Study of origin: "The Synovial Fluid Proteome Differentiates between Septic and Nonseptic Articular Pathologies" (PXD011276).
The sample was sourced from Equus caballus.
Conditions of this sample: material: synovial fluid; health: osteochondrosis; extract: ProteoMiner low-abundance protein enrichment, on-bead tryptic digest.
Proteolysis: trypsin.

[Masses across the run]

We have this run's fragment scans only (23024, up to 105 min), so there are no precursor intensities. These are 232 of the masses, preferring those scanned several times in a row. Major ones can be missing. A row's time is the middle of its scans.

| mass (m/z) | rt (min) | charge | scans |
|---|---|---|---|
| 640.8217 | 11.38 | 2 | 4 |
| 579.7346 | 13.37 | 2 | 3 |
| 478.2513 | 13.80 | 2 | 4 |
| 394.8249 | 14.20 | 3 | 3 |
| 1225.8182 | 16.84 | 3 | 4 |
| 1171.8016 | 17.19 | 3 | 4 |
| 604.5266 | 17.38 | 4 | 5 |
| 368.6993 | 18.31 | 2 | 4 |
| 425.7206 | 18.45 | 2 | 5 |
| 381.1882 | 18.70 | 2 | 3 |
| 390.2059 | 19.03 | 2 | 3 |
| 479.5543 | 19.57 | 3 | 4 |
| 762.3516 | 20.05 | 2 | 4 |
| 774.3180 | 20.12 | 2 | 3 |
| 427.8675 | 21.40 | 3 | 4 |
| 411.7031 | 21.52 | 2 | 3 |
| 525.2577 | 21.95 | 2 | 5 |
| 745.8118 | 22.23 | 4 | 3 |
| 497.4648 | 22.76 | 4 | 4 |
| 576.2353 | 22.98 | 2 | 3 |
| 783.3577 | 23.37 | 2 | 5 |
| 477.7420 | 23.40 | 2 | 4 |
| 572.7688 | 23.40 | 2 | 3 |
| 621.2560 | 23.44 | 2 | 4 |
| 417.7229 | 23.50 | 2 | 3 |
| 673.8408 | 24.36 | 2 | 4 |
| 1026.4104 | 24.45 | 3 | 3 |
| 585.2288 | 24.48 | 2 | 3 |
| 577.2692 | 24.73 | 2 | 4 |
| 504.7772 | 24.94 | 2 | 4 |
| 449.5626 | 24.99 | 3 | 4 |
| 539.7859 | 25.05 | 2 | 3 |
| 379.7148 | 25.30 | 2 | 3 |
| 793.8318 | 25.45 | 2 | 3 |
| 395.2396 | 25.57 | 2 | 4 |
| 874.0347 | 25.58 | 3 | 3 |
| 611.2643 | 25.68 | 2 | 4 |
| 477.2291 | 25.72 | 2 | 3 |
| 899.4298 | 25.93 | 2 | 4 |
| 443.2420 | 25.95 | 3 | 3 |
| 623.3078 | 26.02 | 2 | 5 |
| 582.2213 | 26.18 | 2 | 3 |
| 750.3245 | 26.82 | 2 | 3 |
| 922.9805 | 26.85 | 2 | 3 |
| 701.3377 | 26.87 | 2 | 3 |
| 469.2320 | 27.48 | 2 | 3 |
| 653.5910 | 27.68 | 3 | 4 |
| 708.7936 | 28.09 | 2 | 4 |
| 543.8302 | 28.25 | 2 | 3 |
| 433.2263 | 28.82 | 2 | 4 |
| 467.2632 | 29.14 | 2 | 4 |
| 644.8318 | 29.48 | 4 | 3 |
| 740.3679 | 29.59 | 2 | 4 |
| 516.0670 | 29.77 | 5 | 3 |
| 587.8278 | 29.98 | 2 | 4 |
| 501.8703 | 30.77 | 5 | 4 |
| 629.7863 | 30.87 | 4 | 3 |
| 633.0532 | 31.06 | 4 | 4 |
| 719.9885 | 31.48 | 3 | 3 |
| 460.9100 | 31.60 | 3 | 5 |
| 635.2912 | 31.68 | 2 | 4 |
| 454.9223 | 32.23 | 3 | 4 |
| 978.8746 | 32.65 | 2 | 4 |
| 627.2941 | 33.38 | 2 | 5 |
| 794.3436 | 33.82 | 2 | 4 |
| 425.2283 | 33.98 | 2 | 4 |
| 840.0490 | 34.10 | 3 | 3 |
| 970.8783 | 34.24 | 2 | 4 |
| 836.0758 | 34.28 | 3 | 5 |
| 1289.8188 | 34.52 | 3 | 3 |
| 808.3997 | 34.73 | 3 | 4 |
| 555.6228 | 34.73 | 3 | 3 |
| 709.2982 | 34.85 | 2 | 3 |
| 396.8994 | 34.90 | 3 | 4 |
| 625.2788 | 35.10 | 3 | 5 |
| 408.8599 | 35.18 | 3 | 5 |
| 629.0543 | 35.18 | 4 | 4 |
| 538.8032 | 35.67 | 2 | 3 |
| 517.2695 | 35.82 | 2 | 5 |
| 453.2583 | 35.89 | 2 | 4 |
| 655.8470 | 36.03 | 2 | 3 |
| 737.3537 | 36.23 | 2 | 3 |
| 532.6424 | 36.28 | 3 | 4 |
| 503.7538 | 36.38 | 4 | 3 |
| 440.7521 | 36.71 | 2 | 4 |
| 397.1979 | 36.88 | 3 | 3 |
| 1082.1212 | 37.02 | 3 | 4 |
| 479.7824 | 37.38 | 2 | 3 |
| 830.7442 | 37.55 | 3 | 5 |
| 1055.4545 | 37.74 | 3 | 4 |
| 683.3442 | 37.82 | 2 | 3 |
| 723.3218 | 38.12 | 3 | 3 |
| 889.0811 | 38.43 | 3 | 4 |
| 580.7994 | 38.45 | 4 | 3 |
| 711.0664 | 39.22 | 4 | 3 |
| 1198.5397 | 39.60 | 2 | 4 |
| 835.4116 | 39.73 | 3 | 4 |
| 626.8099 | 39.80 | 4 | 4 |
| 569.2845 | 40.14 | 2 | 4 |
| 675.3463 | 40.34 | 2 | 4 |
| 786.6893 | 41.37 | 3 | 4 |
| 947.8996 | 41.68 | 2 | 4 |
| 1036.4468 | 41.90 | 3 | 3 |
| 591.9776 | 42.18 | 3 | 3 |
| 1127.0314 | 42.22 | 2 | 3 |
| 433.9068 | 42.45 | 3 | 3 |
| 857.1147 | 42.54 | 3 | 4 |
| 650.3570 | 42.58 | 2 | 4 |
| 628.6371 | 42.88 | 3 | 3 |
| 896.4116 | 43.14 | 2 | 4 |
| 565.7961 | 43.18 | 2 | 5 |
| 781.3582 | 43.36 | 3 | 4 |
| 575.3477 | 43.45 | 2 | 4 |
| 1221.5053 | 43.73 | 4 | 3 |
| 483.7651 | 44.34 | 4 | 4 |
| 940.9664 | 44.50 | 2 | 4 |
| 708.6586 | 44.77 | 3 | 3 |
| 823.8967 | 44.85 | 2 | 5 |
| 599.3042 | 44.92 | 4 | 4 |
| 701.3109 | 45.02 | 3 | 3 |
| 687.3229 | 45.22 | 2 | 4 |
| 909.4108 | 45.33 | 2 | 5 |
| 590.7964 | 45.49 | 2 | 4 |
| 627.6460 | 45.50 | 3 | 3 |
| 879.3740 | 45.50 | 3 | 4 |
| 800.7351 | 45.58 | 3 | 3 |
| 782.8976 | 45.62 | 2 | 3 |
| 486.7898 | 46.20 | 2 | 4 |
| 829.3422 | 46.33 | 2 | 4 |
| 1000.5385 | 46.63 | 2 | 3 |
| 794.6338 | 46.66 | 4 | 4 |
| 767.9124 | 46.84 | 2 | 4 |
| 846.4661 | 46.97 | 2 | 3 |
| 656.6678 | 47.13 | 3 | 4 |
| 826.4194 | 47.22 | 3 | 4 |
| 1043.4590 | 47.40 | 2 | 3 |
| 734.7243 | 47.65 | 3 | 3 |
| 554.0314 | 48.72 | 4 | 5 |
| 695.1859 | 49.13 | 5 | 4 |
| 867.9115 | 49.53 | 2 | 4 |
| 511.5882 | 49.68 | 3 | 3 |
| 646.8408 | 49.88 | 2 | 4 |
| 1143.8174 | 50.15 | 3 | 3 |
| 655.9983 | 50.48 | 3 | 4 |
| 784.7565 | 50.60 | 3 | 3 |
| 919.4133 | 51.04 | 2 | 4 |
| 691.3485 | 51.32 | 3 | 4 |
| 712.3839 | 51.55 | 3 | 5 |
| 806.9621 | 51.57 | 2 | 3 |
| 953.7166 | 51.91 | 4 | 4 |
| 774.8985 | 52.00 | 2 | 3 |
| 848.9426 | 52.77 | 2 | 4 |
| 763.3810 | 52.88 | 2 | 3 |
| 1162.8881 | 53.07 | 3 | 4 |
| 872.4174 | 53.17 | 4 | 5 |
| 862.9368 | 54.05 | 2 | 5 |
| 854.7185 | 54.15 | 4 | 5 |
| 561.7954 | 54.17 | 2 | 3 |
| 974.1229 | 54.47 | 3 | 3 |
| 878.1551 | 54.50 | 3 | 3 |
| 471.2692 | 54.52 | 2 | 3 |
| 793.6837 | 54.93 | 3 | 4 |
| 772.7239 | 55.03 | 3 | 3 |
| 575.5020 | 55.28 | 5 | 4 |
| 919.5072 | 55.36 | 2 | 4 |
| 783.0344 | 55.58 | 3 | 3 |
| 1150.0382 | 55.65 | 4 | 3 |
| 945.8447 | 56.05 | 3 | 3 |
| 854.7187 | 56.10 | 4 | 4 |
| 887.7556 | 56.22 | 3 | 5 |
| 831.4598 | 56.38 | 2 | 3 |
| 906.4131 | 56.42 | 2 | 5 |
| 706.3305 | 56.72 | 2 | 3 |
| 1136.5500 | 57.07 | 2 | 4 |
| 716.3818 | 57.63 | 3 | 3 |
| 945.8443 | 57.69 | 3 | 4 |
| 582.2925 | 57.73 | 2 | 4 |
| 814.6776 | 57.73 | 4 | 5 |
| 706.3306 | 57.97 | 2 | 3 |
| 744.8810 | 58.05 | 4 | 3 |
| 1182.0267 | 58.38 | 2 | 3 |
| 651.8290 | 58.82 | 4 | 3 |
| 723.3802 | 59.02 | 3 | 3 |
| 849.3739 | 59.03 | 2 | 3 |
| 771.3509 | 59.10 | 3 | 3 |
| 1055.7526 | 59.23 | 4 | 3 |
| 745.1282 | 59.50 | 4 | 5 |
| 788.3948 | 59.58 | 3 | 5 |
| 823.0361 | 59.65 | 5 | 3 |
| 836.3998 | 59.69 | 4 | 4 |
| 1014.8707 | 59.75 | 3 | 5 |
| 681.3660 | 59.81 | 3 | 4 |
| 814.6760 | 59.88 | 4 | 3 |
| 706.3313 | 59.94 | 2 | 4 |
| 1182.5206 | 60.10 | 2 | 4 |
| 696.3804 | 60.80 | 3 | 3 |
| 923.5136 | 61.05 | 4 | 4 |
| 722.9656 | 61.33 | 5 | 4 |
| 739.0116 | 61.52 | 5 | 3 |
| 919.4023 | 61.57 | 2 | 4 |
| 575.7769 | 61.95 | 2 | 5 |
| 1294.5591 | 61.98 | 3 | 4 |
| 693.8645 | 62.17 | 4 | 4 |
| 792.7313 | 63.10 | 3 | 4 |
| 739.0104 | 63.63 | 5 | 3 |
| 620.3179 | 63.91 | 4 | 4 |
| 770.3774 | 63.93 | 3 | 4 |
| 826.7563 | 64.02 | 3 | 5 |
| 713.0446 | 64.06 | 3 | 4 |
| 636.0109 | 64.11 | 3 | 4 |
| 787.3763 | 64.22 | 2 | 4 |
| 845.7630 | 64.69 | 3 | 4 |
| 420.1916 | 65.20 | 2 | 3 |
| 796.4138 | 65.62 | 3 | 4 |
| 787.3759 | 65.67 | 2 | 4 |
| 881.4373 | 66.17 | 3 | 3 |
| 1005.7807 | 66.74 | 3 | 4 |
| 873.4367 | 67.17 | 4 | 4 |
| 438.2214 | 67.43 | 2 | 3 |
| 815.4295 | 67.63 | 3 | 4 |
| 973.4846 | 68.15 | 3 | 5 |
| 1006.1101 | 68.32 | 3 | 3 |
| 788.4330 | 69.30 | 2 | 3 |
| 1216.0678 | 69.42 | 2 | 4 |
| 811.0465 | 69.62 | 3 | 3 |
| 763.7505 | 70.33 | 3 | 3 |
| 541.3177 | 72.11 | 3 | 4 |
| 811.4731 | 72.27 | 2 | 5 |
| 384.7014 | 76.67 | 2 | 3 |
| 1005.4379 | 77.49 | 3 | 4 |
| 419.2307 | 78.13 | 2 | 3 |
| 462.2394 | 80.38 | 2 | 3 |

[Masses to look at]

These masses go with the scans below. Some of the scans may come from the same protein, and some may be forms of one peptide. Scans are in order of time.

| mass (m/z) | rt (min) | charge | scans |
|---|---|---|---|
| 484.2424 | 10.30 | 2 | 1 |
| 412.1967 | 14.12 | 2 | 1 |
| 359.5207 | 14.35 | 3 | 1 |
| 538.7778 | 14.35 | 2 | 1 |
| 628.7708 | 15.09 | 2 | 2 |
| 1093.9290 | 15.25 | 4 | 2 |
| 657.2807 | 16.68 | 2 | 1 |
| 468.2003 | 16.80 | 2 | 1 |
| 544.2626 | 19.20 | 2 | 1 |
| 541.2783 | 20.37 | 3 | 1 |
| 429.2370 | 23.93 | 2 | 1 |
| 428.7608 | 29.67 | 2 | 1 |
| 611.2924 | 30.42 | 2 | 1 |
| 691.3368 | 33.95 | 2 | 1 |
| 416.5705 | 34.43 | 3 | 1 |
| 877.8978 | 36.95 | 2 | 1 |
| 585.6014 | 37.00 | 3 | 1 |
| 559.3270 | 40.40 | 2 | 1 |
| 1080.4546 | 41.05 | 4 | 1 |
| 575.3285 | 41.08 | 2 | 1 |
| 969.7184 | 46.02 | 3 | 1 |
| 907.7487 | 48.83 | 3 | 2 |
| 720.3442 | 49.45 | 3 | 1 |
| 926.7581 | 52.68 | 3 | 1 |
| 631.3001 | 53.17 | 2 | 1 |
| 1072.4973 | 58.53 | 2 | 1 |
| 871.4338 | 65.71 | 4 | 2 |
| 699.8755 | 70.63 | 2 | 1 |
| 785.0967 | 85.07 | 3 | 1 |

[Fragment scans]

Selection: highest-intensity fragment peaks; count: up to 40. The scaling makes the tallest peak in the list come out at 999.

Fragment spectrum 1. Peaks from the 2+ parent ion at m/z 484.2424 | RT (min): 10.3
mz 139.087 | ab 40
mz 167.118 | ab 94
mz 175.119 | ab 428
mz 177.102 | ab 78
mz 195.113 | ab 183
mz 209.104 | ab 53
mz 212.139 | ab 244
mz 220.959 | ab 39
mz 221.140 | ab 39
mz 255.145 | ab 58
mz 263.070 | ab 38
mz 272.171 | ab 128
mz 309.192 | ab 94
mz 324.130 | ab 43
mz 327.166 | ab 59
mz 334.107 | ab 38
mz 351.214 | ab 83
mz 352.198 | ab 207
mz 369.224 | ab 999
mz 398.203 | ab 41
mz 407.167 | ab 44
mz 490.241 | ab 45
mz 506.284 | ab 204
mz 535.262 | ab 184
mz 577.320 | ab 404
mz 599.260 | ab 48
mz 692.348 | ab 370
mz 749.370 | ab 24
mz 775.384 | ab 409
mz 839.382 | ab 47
Hits:
- KM(ox)DAHPPR | very strong, 99%
Fragment annotation:
  369.224 y3
  175.119 y1
  775.384 y7-64
  577.320 y5
  692.348 y6
  212.139 b2-64
  352.198 y3-17
  506.284 y4
  535.262 b5-64
  195.113 int PP
  272.171 y2
  167.118 int PP-28
  351.214 y3-18
  327.166 b3-64
  255.145 y2-17
  209.104 int AH
  599.260 b5
  839.382 y7
  324.130 int DAH
  398.203 b4-64
  263.070 int M(ox)D
  334.107 int M(ox)DA

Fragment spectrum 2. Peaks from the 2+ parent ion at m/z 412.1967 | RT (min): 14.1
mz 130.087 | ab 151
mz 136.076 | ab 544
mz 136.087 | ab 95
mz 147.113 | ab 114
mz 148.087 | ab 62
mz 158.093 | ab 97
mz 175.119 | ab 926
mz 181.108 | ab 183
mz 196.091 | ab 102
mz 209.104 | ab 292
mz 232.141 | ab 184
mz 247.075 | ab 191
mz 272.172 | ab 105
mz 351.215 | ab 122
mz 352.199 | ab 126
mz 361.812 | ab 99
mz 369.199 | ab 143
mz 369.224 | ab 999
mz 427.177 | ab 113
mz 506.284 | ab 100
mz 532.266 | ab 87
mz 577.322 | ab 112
Against scan 1, the neutral mass is about 144.09 Da lighter. The peaks in common include scan 1's y1, y2, y3, y4 and y5.
Hits:
- MDAHPPR | very strong, 99%
Fragment annotation:
  369.224 y3
  175.119 y1
  209.104 int AH
  247.075 b2
  181.108 int AH-28
  352.199 y3-17
  351.215 y3-18
  577.322 y5
  272.172 y2
  506.284 y4
  158.093 y1-17

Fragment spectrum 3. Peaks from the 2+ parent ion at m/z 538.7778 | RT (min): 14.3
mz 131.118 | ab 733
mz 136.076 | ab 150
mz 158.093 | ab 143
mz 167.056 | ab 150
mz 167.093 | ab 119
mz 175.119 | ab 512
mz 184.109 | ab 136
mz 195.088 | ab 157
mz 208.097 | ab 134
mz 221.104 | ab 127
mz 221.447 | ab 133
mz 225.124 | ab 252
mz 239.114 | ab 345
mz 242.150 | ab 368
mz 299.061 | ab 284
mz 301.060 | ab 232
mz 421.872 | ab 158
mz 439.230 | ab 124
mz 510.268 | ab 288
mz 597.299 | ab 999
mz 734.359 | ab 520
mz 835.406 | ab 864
Hits:
- IQTHSATYR | very strong, 99%
Fragment annotation:
  597.299 y5
  835.406 y7
  734.359 y6
  175.119 y1
  242.150 b2
  239.114 int TH
  510.268 y4
  225.124 b2-17
  136.076 imm. Y
  158.093 y1-17
  221.104 int TH-18
  439.230 y3

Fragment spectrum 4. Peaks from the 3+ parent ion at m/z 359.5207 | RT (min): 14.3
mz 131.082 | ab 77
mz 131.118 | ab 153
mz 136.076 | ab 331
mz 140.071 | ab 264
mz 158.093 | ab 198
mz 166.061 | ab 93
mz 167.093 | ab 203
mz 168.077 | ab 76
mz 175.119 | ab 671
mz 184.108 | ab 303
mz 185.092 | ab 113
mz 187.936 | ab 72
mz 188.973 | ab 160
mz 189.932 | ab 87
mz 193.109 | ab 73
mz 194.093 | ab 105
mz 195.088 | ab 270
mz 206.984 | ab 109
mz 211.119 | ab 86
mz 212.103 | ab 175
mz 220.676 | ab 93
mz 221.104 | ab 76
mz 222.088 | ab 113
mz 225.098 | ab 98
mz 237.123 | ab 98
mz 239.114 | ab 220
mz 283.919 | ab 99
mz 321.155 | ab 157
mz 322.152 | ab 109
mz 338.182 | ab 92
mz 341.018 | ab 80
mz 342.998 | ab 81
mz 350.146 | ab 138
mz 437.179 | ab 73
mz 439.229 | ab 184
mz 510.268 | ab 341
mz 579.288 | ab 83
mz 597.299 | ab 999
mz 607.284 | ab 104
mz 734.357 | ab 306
Same neutral mass as scan 3, at another charge and at about the same time. Recurring here: scan 3's y1, y3, y4, y5 and y6.
Hits:
- IQTHSATYR | very strong, 99%
Fragment annotation:
  597.299 y5
  175.119 y1
  510.268 y4
  136.076 imm. Y
  734.357 y6
  239.114 int TH
  158.093 y1-17
  439.229 y3
  321.155 y2-17
  225.098 int HS
  338.182 y2
  211.119 int TH-28
  579.288 y5-18
  221.104 int TH-18

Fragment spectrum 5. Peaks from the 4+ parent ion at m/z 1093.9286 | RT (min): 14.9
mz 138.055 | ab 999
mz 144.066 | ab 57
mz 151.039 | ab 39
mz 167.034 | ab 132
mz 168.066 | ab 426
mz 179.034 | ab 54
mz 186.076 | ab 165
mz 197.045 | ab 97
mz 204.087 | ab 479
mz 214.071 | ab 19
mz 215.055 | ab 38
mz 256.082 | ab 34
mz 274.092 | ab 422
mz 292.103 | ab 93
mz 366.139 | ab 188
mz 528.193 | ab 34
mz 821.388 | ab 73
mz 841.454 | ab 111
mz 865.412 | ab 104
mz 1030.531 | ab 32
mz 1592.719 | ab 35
Hits: unidentified

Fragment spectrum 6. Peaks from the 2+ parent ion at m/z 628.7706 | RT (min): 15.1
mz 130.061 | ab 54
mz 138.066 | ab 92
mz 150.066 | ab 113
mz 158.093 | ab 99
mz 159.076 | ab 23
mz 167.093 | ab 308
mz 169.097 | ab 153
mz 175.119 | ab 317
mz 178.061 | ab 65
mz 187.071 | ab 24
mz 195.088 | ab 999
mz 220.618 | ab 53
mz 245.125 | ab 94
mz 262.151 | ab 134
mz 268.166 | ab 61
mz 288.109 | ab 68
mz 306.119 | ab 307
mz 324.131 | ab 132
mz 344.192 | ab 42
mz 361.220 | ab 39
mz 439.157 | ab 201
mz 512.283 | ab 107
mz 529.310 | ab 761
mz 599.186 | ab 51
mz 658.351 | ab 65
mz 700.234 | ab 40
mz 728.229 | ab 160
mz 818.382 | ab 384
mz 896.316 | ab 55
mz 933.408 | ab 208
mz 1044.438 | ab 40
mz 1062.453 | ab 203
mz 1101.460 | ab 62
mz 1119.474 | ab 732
Hits:
- HGEDC(cam)EPAVSR | very strong, 99%
Fragment annotation:
  195.088 b2
  529.310 y5
  1119.474 y10
  818.382 y7
  175.119 y1
  167.093 a2
  306.119 b3-18
  933.408 y8
  1062.453 y9
  439.157 b4
  728.229 b6
  169.097 int PA
  262.151 y2
  324.131 b3
  512.283 y5-17
  158.093 y1-17
  245.125 y2-17
  658.351 y6
  1101.460 y10-18
  268.166 int PAV
  896.316 b8
  599.186 b5
  344.192 y3-17
  700.234 a6
  1044.438 y9-18
  361.220 y3
  187.071 int GE
  159.076 int GE-28

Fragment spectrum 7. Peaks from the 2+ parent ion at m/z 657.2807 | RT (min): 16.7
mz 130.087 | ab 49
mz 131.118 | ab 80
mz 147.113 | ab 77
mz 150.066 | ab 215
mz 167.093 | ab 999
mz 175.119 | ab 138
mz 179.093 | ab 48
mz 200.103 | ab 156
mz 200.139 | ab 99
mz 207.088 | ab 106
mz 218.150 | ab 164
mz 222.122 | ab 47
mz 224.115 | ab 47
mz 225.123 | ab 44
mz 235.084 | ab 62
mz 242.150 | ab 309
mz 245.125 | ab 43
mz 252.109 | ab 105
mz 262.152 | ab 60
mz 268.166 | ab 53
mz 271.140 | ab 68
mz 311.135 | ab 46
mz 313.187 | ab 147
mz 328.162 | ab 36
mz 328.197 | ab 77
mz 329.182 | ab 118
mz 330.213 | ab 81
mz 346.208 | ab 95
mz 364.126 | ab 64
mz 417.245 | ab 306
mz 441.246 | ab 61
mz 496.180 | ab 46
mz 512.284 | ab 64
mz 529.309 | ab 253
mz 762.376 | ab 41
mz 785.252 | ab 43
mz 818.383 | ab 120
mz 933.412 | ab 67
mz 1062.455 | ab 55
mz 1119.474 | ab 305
Against scan 6, this peptide measures about 57.02 Da heavier. The peaks in common include scan 6's y1, y2, y5, y7, y8, y9 and y10. Shifted by that mass: that scan's b2 to 252.109, b4 to 496.180, b6 to 785.252.
Hits:
- (cam)-HGEDC(cam)EPAVSR | moderate, 65%
- H(cam)GEDC(cam)EPAVSR | very weak, 20%
Fragment annotation for the first candidate:
  167.093 a1
  1119.474 y10
  529.309 y5
  175.119 y1
  818.383 y7
  252.109 b2
  933.412 y8
  512.284 y5-17
  262.152 y2
  1062.455 y9
  268.166 int PAV
  224.115 a2
  496.180 b4
  245.125 y2-17
  785.252 b6

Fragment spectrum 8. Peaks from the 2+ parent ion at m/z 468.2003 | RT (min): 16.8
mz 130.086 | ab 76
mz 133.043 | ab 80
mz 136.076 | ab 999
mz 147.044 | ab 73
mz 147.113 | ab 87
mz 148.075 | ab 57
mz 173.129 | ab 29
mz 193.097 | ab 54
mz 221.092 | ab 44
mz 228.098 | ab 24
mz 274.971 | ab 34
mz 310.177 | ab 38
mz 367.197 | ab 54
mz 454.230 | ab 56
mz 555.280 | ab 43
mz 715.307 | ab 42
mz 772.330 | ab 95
Hits:
- YGC(cam)TSGYK | very strong, 99%
Fragment annotation:
  136.076 imm. Y
  772.330 y7
  147.113 y1
  133.043 imm. C(cam)
  130.086 y1-17
  454.230 y4
  193.097 a2
  367.197 y3
  221.092 b2
  555.280 y5
  715.307 y6
  310.177 y2

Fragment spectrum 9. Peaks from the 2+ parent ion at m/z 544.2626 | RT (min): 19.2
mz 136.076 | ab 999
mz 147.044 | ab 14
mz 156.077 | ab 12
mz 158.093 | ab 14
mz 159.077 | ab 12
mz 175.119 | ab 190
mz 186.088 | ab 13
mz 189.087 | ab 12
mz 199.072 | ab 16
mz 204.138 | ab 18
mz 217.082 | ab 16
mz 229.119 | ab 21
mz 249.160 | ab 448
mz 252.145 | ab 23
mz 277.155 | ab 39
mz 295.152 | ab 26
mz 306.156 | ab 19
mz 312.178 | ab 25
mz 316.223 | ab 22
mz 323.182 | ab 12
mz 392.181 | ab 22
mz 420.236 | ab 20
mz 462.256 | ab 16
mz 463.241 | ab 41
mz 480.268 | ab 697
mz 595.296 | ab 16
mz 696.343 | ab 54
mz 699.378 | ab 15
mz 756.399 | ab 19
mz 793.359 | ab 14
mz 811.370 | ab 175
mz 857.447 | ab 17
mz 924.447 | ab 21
Hits:
- YIDTDPAHR | very strong, 99%
Fragment annotation:
  136.076 imm. Y
  480.268 y4
  249.160 a2
  175.119 y1
  811.370 y7
  696.343 y6
  463.241 y4-17
  277.155 b2
  295.152 y2-17
  312.178 y2
  392.181 b3
  924.447 y8
  229.119 int ID
  306.156 int PAH
  217.082 int DT
  199.072 int DT-18
  462.256 y4-18
  595.296 y5
  158.093 y1-17
  793.359 y7-18
  189.087 int DT-28

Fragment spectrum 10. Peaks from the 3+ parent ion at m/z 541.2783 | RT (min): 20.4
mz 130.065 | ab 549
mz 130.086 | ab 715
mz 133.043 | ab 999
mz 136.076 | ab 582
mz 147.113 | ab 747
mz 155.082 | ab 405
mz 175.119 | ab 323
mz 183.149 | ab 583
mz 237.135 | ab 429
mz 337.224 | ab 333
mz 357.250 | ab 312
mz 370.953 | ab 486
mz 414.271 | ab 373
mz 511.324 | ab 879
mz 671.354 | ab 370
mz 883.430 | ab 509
Hits:
- KIVHTC(cam)PDC(cam)PGPIK | strong, 90%
Fragment annotation:
  133.043 imm. C(cam)
  511.324 y5
  147.113 y1
  130.086 y1-17
  883.430 y8
  237.135 int VH
  155.082 int PG
  414.271 y4
  671.354 y6
  357.250 y3

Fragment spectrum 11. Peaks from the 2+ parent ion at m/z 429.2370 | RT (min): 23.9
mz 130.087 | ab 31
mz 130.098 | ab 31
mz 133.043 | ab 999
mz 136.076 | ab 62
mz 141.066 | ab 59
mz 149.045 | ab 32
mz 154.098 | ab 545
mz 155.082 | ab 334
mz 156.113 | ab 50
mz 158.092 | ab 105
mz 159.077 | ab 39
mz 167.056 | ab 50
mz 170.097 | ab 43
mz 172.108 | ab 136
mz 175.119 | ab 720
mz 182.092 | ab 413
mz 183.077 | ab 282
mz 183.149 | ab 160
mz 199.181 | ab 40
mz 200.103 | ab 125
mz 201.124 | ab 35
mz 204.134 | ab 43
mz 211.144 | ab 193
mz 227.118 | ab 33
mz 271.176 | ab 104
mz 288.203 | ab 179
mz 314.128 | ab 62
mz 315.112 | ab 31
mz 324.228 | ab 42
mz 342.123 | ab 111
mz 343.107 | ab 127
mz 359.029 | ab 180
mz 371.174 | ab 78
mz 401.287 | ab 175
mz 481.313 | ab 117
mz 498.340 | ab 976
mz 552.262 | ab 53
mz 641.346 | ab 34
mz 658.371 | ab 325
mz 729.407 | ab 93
Hits:
- QAC(cam)PLIR | very strong, 99%
Fragment annotation:
  133.043 imm. C(cam)
  498.340 y4
  175.119 y1
  182.092 b2-18
  658.371 y5
  183.077 b2-17
  211.144 int PL
  288.203 y2
  401.287 y3
  183.149 int PL-28
  172.108 a2
  343.107 b3-17
  200.103 b2
  481.313 y4-17
  342.123 b3-18
  158.092 y1-17
  271.176 y2-17
  729.407 y6
  371.174 int C(cam)PL
  552.262 b5-18
  324.228 int PLI
  641.346 y5-17

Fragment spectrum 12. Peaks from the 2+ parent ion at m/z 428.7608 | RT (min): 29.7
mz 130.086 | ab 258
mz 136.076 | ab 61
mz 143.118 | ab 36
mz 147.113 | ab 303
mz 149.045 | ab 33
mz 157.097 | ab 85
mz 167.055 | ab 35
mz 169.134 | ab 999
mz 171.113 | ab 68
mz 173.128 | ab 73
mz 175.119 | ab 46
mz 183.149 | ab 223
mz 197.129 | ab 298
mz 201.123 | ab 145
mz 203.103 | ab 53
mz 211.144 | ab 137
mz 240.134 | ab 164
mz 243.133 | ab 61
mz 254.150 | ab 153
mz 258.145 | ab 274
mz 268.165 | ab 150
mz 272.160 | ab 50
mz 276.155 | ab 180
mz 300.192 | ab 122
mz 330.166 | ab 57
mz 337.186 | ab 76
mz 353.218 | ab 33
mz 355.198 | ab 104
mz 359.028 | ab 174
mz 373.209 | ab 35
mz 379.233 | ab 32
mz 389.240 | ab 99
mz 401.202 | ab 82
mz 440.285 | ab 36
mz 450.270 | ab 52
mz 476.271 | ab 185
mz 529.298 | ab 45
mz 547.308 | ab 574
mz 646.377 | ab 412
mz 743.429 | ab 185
Hits:
- LPVASLEK | very strong, 99%
Fragment annotation:
  169.134 int PV-28
  547.308 y5
  646.377 y6
  147.113 y1
  197.129 int PV
  258.145 y2-18
  130.086 y1-17
  183.149 a2
  476.271 y4
  743.429 y7
  276.155 y2
  254.150 int ASL-18
  268.165 int PVA
  201.123 int SL
  211.144 b2
  355.198 int PVAS
  389.240 y3
  401.202 int ASLE
  173.128 int SL-28
  171.113 int VA
  243.133 int LE
  330.166 int SLE
  450.270 b5-18
  272.160 int ASL
  529.298 y5-18
  143.118 int VA-28

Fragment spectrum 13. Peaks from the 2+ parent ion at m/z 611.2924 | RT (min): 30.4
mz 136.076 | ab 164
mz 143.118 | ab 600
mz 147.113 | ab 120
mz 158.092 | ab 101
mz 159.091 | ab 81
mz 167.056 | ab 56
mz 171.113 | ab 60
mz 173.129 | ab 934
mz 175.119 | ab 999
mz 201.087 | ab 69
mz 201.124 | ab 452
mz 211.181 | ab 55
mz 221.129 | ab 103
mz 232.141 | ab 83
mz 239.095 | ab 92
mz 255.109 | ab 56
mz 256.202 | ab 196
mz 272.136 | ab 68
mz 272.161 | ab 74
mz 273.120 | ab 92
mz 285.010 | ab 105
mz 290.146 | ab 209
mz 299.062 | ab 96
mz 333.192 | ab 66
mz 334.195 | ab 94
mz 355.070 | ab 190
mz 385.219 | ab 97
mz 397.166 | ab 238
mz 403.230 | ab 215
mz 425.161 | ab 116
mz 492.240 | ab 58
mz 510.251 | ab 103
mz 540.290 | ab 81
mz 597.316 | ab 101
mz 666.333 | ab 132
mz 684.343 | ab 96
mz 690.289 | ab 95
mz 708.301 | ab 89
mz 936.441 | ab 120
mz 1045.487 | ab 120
Hits: no peptide assigned

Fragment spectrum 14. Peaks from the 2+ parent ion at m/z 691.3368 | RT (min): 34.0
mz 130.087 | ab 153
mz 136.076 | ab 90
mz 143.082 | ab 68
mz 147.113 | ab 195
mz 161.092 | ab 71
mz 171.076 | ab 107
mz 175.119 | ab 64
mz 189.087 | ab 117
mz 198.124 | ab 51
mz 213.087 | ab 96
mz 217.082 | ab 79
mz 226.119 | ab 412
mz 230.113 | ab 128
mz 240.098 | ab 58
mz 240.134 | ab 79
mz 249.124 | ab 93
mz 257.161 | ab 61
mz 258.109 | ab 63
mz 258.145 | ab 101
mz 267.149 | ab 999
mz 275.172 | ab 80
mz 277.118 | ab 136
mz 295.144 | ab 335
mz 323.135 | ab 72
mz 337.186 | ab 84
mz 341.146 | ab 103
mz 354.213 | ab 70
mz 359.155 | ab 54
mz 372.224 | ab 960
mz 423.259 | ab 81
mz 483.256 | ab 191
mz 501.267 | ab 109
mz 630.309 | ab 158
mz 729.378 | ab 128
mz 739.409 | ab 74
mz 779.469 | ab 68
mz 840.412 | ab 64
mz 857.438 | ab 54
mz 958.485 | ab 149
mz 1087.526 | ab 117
Hits:
- FFETQVEEPQK | very strong, 99%
Fragment annotation:
  267.149 a2
  372.224 y3
  226.119 int PQ
  295.144 b2
  147.113 y1
  483.256 y4-18
  630.309 y5
  130.087 y1-17
  958.485 y8
  277.118 int FE
  729.378 y6
  230.113 int TQ
  1087.526 y9
  501.267 y4
  341.146 int ETQ-18
  258.145 y2-17
  249.124 int FE-28
  275.172 y2
  354.213 y3-18
  840.412 y7-17
  257.161 y2-18
  857.438 y7
  359.155 int ETQ
  198.124 int PQ-28

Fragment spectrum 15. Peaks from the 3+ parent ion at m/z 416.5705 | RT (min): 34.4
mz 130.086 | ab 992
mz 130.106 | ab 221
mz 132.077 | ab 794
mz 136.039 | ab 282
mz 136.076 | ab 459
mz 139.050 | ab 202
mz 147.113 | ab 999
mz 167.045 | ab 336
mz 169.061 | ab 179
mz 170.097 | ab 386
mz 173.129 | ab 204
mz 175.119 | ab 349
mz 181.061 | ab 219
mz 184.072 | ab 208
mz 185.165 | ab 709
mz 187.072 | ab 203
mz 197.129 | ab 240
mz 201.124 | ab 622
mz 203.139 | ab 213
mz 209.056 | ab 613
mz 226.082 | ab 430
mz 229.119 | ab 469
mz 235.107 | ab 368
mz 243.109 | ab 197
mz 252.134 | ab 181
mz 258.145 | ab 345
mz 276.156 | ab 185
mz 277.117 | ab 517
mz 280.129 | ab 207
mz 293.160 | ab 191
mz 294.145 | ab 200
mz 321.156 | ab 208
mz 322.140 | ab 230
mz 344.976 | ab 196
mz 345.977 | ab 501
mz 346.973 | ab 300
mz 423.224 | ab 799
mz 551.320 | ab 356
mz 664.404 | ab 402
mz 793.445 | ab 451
Hits:
- NQLVELKFEK | very strong, 99%
Fragment annotation:
  147.113 y1
  130.086 y1-17
  423.224 y3
  793.445 y6
  226.082 b2-17
  664.404 y5
  551.320 y4
  258.145 y2-18
  243.109 b2
  276.156 y2

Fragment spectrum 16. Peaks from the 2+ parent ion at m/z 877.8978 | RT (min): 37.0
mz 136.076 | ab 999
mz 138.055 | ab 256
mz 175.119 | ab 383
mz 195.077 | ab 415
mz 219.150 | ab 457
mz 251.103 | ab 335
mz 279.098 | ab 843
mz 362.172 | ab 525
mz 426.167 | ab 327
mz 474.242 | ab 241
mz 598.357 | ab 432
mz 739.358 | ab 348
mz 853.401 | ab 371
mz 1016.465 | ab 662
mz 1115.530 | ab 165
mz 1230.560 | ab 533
Hits:
- YDFVDVYNGHANGQR | very strong, 99%
Fragment annotation:
  136.076 imm. Y
  279.098 b2
  1016.465 y9
  1230.560 y11
  362.172 int DFV
  175.119 y1
  853.401 y8
  739.358 y7
  251.103 a2
  426.167 b3
  474.242 y4
  1115.530 y10

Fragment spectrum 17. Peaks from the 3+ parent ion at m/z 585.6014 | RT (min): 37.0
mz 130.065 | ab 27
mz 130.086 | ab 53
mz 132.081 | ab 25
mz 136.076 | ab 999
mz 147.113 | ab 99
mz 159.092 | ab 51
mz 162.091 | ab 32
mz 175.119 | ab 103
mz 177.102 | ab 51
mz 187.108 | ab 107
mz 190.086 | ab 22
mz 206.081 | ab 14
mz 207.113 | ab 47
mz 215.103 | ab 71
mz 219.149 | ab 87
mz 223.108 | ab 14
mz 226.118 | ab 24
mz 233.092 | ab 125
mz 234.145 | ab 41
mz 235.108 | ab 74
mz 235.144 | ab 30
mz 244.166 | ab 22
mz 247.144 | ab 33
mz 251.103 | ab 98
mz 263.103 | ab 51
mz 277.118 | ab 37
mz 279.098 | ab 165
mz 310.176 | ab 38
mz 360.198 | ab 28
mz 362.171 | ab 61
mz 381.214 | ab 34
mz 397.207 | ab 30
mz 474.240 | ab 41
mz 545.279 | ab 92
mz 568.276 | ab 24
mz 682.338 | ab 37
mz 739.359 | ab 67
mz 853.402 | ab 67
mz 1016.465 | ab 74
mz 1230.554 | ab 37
Same neutral mass as scan 16, at another charge and at about the same time. Shared peaks include that scan's b2, y1, y4, y7, y8, y9 and y11.
Hits:
- YDFVDVYNGHANGQR | very strong, 99%
Fragment annotation:
  136.076 imm. Y
  279.098 b2
  187.108 int VD-28
  175.119 y1
  251.103 a2
  545.279 y5
  219.149 int FV-28
  235.108 int DF-28
  1016.465 y9
  215.103 int VD
  739.359 y7
  853.402 y8
  362.171 int DFV
  263.103 int DF
  474.240 y4
  682.338 y6
  1230.554 y11
  247.144 int FV
  360.198 y3

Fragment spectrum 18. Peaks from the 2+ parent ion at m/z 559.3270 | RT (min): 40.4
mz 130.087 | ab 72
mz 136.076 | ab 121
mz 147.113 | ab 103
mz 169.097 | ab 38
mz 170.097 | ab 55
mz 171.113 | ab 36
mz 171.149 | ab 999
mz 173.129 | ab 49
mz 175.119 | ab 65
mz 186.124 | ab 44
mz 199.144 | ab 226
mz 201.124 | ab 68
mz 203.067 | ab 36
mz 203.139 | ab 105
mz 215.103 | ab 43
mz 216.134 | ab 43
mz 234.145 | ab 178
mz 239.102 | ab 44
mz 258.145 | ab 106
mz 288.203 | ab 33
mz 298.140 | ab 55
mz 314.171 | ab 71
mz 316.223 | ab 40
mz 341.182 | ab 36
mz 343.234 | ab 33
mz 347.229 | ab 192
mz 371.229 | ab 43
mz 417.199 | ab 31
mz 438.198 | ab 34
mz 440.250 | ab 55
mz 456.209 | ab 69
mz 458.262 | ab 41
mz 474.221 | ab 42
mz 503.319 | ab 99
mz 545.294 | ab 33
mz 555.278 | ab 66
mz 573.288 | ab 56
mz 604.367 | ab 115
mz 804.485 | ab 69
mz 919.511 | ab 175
Hits:
- VVDSLTGVLSK | very strong, 99%
Fragment annotation:
  171.149 a2
  199.144 b2
  347.229 y3
  234.145 y2
  919.511 y9
  604.367 y6
  258.145 int TGV
  147.113 y1
  503.319 y5
  130.087 y1-17
  314.171 b3
  804.485 y8
  201.124 int SL
  173.129 int SL-28
  371.229 int LTGV
  216.134 y2-18
  215.103 int VD
  203.067 int DS
  417.199 int DSLT

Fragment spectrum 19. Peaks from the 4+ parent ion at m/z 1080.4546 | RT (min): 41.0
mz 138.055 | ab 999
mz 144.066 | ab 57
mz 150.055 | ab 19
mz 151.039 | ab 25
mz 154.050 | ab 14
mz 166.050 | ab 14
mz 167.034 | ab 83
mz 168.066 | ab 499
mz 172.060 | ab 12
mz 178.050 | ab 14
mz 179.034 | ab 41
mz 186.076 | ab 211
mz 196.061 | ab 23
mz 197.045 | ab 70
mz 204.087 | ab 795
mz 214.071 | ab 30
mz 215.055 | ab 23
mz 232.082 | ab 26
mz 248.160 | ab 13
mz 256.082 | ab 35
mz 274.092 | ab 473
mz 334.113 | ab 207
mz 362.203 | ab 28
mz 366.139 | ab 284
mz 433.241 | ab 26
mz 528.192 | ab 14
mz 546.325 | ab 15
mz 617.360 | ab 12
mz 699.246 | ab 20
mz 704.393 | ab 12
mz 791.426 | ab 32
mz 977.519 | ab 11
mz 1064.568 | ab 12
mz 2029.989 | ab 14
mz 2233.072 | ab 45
Hits:
- VKDFNC(cam)TTSSVSSALANTK, glycosylated (about 2288 Da of glycan, composition uncertain), taking the precursor as the M+1 isotope peak | strong, 90%
Fragment annotation:
  138.055 HexNAc fragment
  204.087 HexNAc
  168.066 HexNAc-2H2O
  274.092 NeuAc-H2O
  366.139 HexHexNAc
  186.076 HexNAc-H2O
  144.066 HexNAc fragment
  2233.072 Y1
  791.426 y8
  362.203 y3
  433.241 y4
  546.325 y5
  2029.989 Y0
  528.192 Hex2HexNAc
  248.160 y2
  617.360 y6
  704.393 y7
  977.519 y10

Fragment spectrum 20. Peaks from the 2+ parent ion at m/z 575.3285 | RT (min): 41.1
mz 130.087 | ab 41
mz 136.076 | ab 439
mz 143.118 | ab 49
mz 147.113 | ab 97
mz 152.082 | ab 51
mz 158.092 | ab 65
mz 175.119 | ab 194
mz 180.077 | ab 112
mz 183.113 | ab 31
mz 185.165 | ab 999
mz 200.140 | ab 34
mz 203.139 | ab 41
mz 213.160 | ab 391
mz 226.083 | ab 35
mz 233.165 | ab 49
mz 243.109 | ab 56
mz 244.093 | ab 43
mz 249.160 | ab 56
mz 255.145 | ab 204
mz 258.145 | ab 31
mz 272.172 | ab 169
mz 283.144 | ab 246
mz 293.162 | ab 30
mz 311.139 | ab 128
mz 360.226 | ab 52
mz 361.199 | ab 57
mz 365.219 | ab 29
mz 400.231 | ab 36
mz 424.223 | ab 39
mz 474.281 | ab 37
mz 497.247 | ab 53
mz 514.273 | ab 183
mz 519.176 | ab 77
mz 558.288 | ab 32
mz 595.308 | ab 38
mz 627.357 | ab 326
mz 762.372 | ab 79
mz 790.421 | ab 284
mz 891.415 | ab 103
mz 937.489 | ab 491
Hits:
- VIFYINQPR | strong, 90%
Fragment annotation:
  185.165 a2
  937.489 y7
  136.076 imm. Y
  213.160 b2
  627.357 y5
  790.421 y6
  283.144 int FY-28
  255.145 y2-17
  175.119 y1
  514.273 y4
  272.172 y2
  311.139 int FY
  158.092 y1-17
  243.109 int NQ
  497.247 y4-17
  360.226 b3
  424.223 int IFY
  400.231 y3

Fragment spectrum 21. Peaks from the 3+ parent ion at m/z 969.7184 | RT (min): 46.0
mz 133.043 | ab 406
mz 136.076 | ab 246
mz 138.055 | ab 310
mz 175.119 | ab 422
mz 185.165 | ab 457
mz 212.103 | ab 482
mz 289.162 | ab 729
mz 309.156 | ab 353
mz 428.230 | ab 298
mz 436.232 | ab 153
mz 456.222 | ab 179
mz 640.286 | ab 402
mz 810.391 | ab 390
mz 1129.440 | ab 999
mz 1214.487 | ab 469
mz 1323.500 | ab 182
Hits:
- HTLGC(cam)ASEC(cam)FC(cam)PPNFPSSMYC(cam)DNR | weak, 60%
Fragment annotation:
  1129.440 y9
  289.162 y2
  212.103 int PN
  175.119 y1
  133.043 imm. C(cam)
  640.286 b6
  309.156 int PPN
  136.076 imm. Y
  1323.500 b11
  456.222 int PPNF

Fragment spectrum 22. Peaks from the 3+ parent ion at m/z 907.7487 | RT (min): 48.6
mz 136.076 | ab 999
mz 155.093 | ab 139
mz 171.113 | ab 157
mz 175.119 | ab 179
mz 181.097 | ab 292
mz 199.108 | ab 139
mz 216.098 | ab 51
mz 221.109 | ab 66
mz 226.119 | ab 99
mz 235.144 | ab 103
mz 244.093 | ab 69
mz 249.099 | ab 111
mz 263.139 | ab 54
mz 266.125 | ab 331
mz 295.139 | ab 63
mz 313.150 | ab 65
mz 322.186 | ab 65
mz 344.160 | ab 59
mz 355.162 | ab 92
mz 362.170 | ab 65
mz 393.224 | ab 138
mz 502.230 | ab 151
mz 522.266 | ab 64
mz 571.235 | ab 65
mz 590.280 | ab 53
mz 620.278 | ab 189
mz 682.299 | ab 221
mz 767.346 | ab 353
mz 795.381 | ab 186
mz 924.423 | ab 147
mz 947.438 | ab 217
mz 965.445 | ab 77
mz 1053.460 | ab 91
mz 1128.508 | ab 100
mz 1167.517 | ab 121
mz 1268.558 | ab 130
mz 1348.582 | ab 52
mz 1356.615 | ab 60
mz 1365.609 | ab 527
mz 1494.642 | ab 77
Hits:
- HQPQEFPTYVEPTNEEIC(cam)EAFR | very strong, 99%
Fragment annotation:
  136.076 imm. Y
  1365.609 y11
  767.346 b6
  266.125 b2
  181.097 int PT-18
  682.299 y5
  947.438 b8-18
  620.278 b5
  795.381 y6
  175.119 y1
  171.113 int PT-28
  502.230 int PQEF
  924.423 y7
  199.108 int PT
  393.224 y3
  1268.558 y10
  1167.517 y9
  249.099 b2-17
  235.144 int YV-28
  1128.508 b9
  226.119 int QP
  355.162 int PQE
  1053.460 y8
  965.445 b8
  1494.642 y12
  244.093 int NE
  571.235 int PTNEE
  362.170 int PTY
  313.150 int PTN
  322.186 y2
  522.266 y4
  295.139 int PTN-18
  1356.615 b11
  344.160 int PTY-18
  263.139 int YV
  590.280 int PTYVE
  1348.582 y11-17
  216.098 int TN

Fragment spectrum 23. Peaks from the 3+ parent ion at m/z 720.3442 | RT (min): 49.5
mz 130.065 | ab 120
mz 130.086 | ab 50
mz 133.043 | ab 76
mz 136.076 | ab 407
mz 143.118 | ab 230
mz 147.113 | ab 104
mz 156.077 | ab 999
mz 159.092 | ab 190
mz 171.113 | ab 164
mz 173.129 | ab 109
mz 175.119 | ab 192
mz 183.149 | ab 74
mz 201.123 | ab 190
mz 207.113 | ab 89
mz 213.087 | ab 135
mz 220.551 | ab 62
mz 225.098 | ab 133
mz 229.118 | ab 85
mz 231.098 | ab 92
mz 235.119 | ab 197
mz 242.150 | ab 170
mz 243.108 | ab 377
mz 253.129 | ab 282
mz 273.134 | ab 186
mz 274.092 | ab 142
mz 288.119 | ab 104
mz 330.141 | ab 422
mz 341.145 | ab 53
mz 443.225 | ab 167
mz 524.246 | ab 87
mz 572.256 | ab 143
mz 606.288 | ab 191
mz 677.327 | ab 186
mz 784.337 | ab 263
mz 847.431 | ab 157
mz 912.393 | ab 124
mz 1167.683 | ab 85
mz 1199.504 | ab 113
Hits:
- NWRDPDQTEGLGLAYLSSH | very strong, 99%
Fragment annotation:
  156.077 y1
  330.141 y3
  136.076 imm. Y
  243.108 y2
  784.337 b6
  143.118 int GL-28
  606.288 y5
  159.092 imm. W
  201.123 int LS
  677.327 y6
  273.134 a2
  242.150 int GLA
  443.225 y4
  171.113 int GL
  847.431 y8
  572.256 b4
  213.087 int DP
  225.098 y2-18
  912.393 b7
  1199.504 b10
  173.129 int LS-28
  288.119 int TEG
  231.098 int TE
  229.118 b3(2+)
  341.145 int PDQ

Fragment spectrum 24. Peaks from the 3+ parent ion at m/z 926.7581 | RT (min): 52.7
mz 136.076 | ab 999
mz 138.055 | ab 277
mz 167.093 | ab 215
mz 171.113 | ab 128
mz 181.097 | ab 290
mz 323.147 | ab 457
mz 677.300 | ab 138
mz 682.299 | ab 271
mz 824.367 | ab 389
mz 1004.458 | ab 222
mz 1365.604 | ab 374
Hits:
- (cam)-HQPQEFPTYVEPTNEEIC(cam)EAFR | very weak, 35%
- H(cam)QPQEFPTYVEPTNEEIC(cam)EAFR | very weak, 5%
Fragment annotation for the first candidate:
  136.076 imm. Y
  323.147 b2
  824.367 b6
  1365.604 y11
  682.299 y5
  1004.458 b8-18
  167.093 a1
  677.300 b5

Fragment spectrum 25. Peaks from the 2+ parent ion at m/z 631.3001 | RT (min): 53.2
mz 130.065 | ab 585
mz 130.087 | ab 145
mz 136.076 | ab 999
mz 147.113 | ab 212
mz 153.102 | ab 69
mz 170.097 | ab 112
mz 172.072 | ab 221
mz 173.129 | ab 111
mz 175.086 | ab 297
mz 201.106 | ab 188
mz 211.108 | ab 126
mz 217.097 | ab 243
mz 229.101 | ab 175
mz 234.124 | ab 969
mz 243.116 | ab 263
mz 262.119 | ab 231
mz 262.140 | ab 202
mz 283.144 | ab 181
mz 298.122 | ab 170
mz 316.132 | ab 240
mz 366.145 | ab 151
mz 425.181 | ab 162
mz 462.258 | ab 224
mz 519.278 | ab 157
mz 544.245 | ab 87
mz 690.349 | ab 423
Hits:
- NFYFPMSIDK | very strong, 99%
Fragment annotation:
  136.076 imm. Y
  234.124 a2
  690.349 y6
  316.132 int PMS
  262.119 b2
  462.258 y4
  147.113 y1
  262.140 y2
  201.106 int PM-28
  229.101 int PM
  298.122 int PMS-18
  425.181 b3
  130.087 y1-17
  544.245 int PMSID

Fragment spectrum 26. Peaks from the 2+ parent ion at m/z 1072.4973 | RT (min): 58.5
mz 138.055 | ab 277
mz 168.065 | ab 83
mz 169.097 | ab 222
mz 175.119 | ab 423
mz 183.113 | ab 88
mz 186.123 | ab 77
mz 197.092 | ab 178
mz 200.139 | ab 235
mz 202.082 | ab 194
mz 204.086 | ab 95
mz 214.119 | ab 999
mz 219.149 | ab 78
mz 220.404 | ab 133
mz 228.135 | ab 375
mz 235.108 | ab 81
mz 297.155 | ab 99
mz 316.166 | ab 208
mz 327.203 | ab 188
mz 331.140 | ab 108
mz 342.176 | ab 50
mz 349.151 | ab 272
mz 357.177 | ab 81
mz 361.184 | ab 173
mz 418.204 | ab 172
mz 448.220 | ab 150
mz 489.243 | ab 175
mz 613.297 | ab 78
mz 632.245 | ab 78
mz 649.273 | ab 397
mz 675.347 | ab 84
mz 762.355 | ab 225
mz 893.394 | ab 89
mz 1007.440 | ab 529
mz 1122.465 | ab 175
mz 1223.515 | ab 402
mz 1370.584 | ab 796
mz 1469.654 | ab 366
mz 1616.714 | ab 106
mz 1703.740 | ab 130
Hits:
- VNINSFVFTDNMIC(cam)AGGER | very strong, 99%
Fragment annotation:
  214.119 b2
  1370.584 y12
  1007.440 y9
  175.119 y1
  1223.515 y11
  649.273 y6
  228.135 int NI
  1469.654 y13
  349.151 int NSF
  200.139 int NI-28
  762.355 y7
  202.082 int NS
  327.203 b3
  197.092 b2-17
  1122.465 y10
  489.243 y5
  361.184 y3
  418.204 y4
  448.220 int NSFV
  1703.740 y15
  331.140 int NSF-18
  1616.714 y14
  893.394 y8
  675.347 b6
  235.108 int SF
  632.245 y6-17
  186.123 a2
  342.176 int NIN

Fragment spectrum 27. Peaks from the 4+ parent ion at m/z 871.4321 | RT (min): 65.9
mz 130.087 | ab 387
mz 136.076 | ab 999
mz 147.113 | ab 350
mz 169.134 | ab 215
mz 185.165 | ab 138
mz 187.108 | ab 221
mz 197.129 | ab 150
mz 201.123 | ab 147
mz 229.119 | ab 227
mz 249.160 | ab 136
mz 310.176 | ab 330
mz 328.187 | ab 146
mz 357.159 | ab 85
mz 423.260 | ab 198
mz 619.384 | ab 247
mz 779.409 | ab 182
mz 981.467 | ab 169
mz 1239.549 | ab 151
Hits:
- IADAHVDKAESAAVYYLVLDVEESDC(cam)PVLYK | weak, 60%
Fragment annotation:
  136.076 imm. Y
  130.087 y1-17
  147.113 y1
  310.176 y2
  619.384 y5
  229.119 int LD
  169.134 int PV-28
  423.260 y3
  779.409 y6
  981.467 y8
  1239.549 y10
  197.129 int PV
  201.123 int LD-28
  328.187 int VLD
  357.159 int C(cam)PV

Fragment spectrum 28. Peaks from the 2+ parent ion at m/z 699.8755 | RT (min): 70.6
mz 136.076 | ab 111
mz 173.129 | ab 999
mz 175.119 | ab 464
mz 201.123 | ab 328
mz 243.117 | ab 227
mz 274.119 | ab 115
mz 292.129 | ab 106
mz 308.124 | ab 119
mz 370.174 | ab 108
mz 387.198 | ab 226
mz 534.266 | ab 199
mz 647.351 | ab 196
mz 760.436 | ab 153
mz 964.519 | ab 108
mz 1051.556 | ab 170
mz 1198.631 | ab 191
Hits:
- SIFSGFLLFPDR | very strong, 99%
Fragment annotation:
  173.129 a2
  175.119 y1
  201.123 b2
  387.198 y3
  534.266 y4
  647.351 y5
  1198.631 y10
  1051.556 y9
  760.436 y6
  274.119 int FSG-18
  964.519 y8
  370.174 y3-17
  292.129 int FSG

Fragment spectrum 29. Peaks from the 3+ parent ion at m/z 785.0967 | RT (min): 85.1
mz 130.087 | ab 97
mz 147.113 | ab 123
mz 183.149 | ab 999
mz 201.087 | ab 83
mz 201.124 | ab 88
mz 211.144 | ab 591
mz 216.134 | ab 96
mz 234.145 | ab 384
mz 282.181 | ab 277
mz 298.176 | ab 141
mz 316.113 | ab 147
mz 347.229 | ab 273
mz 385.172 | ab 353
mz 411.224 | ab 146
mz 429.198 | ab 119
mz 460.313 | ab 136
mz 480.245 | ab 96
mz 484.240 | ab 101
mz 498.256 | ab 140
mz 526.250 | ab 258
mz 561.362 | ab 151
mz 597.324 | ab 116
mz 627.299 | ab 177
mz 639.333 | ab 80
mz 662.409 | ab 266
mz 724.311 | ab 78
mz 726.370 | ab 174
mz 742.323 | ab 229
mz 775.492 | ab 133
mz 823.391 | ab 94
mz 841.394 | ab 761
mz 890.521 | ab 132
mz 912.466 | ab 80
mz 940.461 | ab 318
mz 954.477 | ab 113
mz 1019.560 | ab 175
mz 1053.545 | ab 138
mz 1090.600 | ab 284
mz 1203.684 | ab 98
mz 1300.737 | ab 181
Hits:
- VPTADLEDVLPLAEDITTILSK | very strong, 99%
Fragment annotation:
  183.149 int LP-28
  841.394 b8
  211.144 int LP
  234.145 y2
  385.172 int PTAD
  940.461 b9
  1090.600 y10
  282.181 int PLA
  347.229 y3
  662.409 y6
  526.250 int PLAED
  1300.737 y12
  627.299 int PTADLE
  1019.560 y9
  726.370 b7
  561.362 y5
  316.113 int AED
  411.224 int PLAE
  298.176 b3
  498.256 int PTADL
  1053.545 b10
  460.313 y4
  775.492 y7
  890.521 y8
  147.113 y1
  429.198 int ADLE
  597.324 b6
  484.240 b5
  1203.684 y11
  130.087 y1-17
  216.134 y2-18
  823.391 b8-18
  201.124 int LS
  201.087 int AE
  639.333 int PLAEDI
  912.466 a9

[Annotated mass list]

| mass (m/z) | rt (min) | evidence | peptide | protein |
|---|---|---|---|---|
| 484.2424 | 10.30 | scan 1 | KM(ox)DAHPPR | GSN |
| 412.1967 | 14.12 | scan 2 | MDAHPPR | GSN |
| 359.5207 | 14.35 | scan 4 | IQTHSATYR | F13B |
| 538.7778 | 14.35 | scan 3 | IQTHSATYR | F13B |
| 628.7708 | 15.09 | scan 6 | HGEDC(cam)EPAVSR | hrg |
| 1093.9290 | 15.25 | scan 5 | not assigned | - |
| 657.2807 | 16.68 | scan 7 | (cam)-HGEDC(cam)EPAVSR (site uncertain) | hrg |
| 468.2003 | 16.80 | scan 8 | YGC(cam)TSGYK | F13B |
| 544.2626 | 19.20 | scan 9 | YIDTDPAHR | GSN |
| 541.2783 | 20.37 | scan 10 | KIVHTC(cam)PDC(cam)PGPIK | FETUB |
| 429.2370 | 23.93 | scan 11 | QAC(cam)PLIR | BPIFA2 |
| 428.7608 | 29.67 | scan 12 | LPVASLEK | C1S |
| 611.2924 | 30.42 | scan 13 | not assigned | - |
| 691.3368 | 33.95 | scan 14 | FFETQVEEPQK | FETUB |
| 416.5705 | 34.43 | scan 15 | NQLVELKFEK | PCOLCE2 |
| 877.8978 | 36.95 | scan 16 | YDFVDVYNGHANGQR | PCOLCE2 |
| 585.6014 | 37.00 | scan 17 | YDFVDVYNGHANGQR | PCOLCE2 |
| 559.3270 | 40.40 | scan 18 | VVDSLTGVLSK | BPIFA2 |
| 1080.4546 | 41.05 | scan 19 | VKDFNC(cam)TTSSVSSALANTK carrying about 2288 Da of N-glycan of unsettled composition, taking the precursor as the M+1 isotope peak | hrg |
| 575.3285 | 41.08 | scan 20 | VIFYINQPR | FETUB |
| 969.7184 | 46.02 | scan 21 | HTLGC(cam)ASEC(cam)FC(cam)PPNFPSSMYC(cam)DNR (uncertain) | OMD, if the peptide is right |
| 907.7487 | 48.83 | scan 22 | HQPQEFPTYVEPTNEEIC(cam)EAFR | Vitamin D-binding protein (F6T0P6) |
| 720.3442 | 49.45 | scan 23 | NWRDPDQTEGLGLAYLSSH | GSN |
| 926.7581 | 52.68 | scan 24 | (cam)-HQPQEFPTYVEPTNEEIC(cam)EAFR (only a guess) | Vitamin D-binding protein (F6T0P6), if the peptide is right |
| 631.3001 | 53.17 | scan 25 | NFYFPMSIDK | F13B |
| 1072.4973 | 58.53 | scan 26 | VNINSFVFTDNMIC(cam)AGGER | C1S |
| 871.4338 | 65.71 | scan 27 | IADAHVDKAESAAVYYLVLDVEESDC(cam)PVLYK (uncertain) | hrg, if the peptide is right |
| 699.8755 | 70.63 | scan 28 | SIFSGFLLFPDR | C1QB |
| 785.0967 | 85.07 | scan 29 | VPTADLEDVLPLAEDITTILSK | Vitamin D-binding protein (F6T0P6) |

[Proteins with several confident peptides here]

- Scans 1, 2, 9 and 23: 4 peptides of Gelsolin (GSN, Q28372). These scans cover residues 344-362, 610-617 and 679-687 of its 731 residues.
- Scans 3, 4, 8 and 25: 3 peptides of Coagulation factor XIII B chain (F13B, A0A9L0S2P1). These scans cover residues 98-107, 170-177 and 339-347 of its 727 residues.
- Scans 6, 7 and 19: 2 peptides of Histidine-rich glycoprotein (hrg, A0A915VF08). These scans cover residues 88-98 and 124-142 of its 509 residues. Scan 27 may belong here too.
- Scans 10, 14 and 20: 3 peptides of Fetuin B (FETUB, F6RRV1). These scans cover residues 124-132, 150-163 and 262-272 of its 371 residues.
- Scans 11 and 18: 2 peptides of BPI fold containing family A member 2 (BPIFA2, F7DU87). These scans cover residues 196-206 and 215-221 of its 249 residues.
- Scans 12 and 26: 2 peptides of Complement C1s subcomponent (C1S, A0A9L0SXE9). These scans cover residues 608-615 and 626-644 of its 710 residues.
- Scans 15, 16 and 17: 2 peptides of Procollagen C-endopeptidase enhancer 2 (PCOLCE2, A0A5F5PKQ8). These scans cover residues 87-101 and 189-198 of its 386 residues.
- Scans 22 and 29: 2 peptides of Vitamin D-binding protein (GC, F6T0P6). These scans cover residues 142-163 and 257-278 of its 488 residues. Scan 24 may belong here too.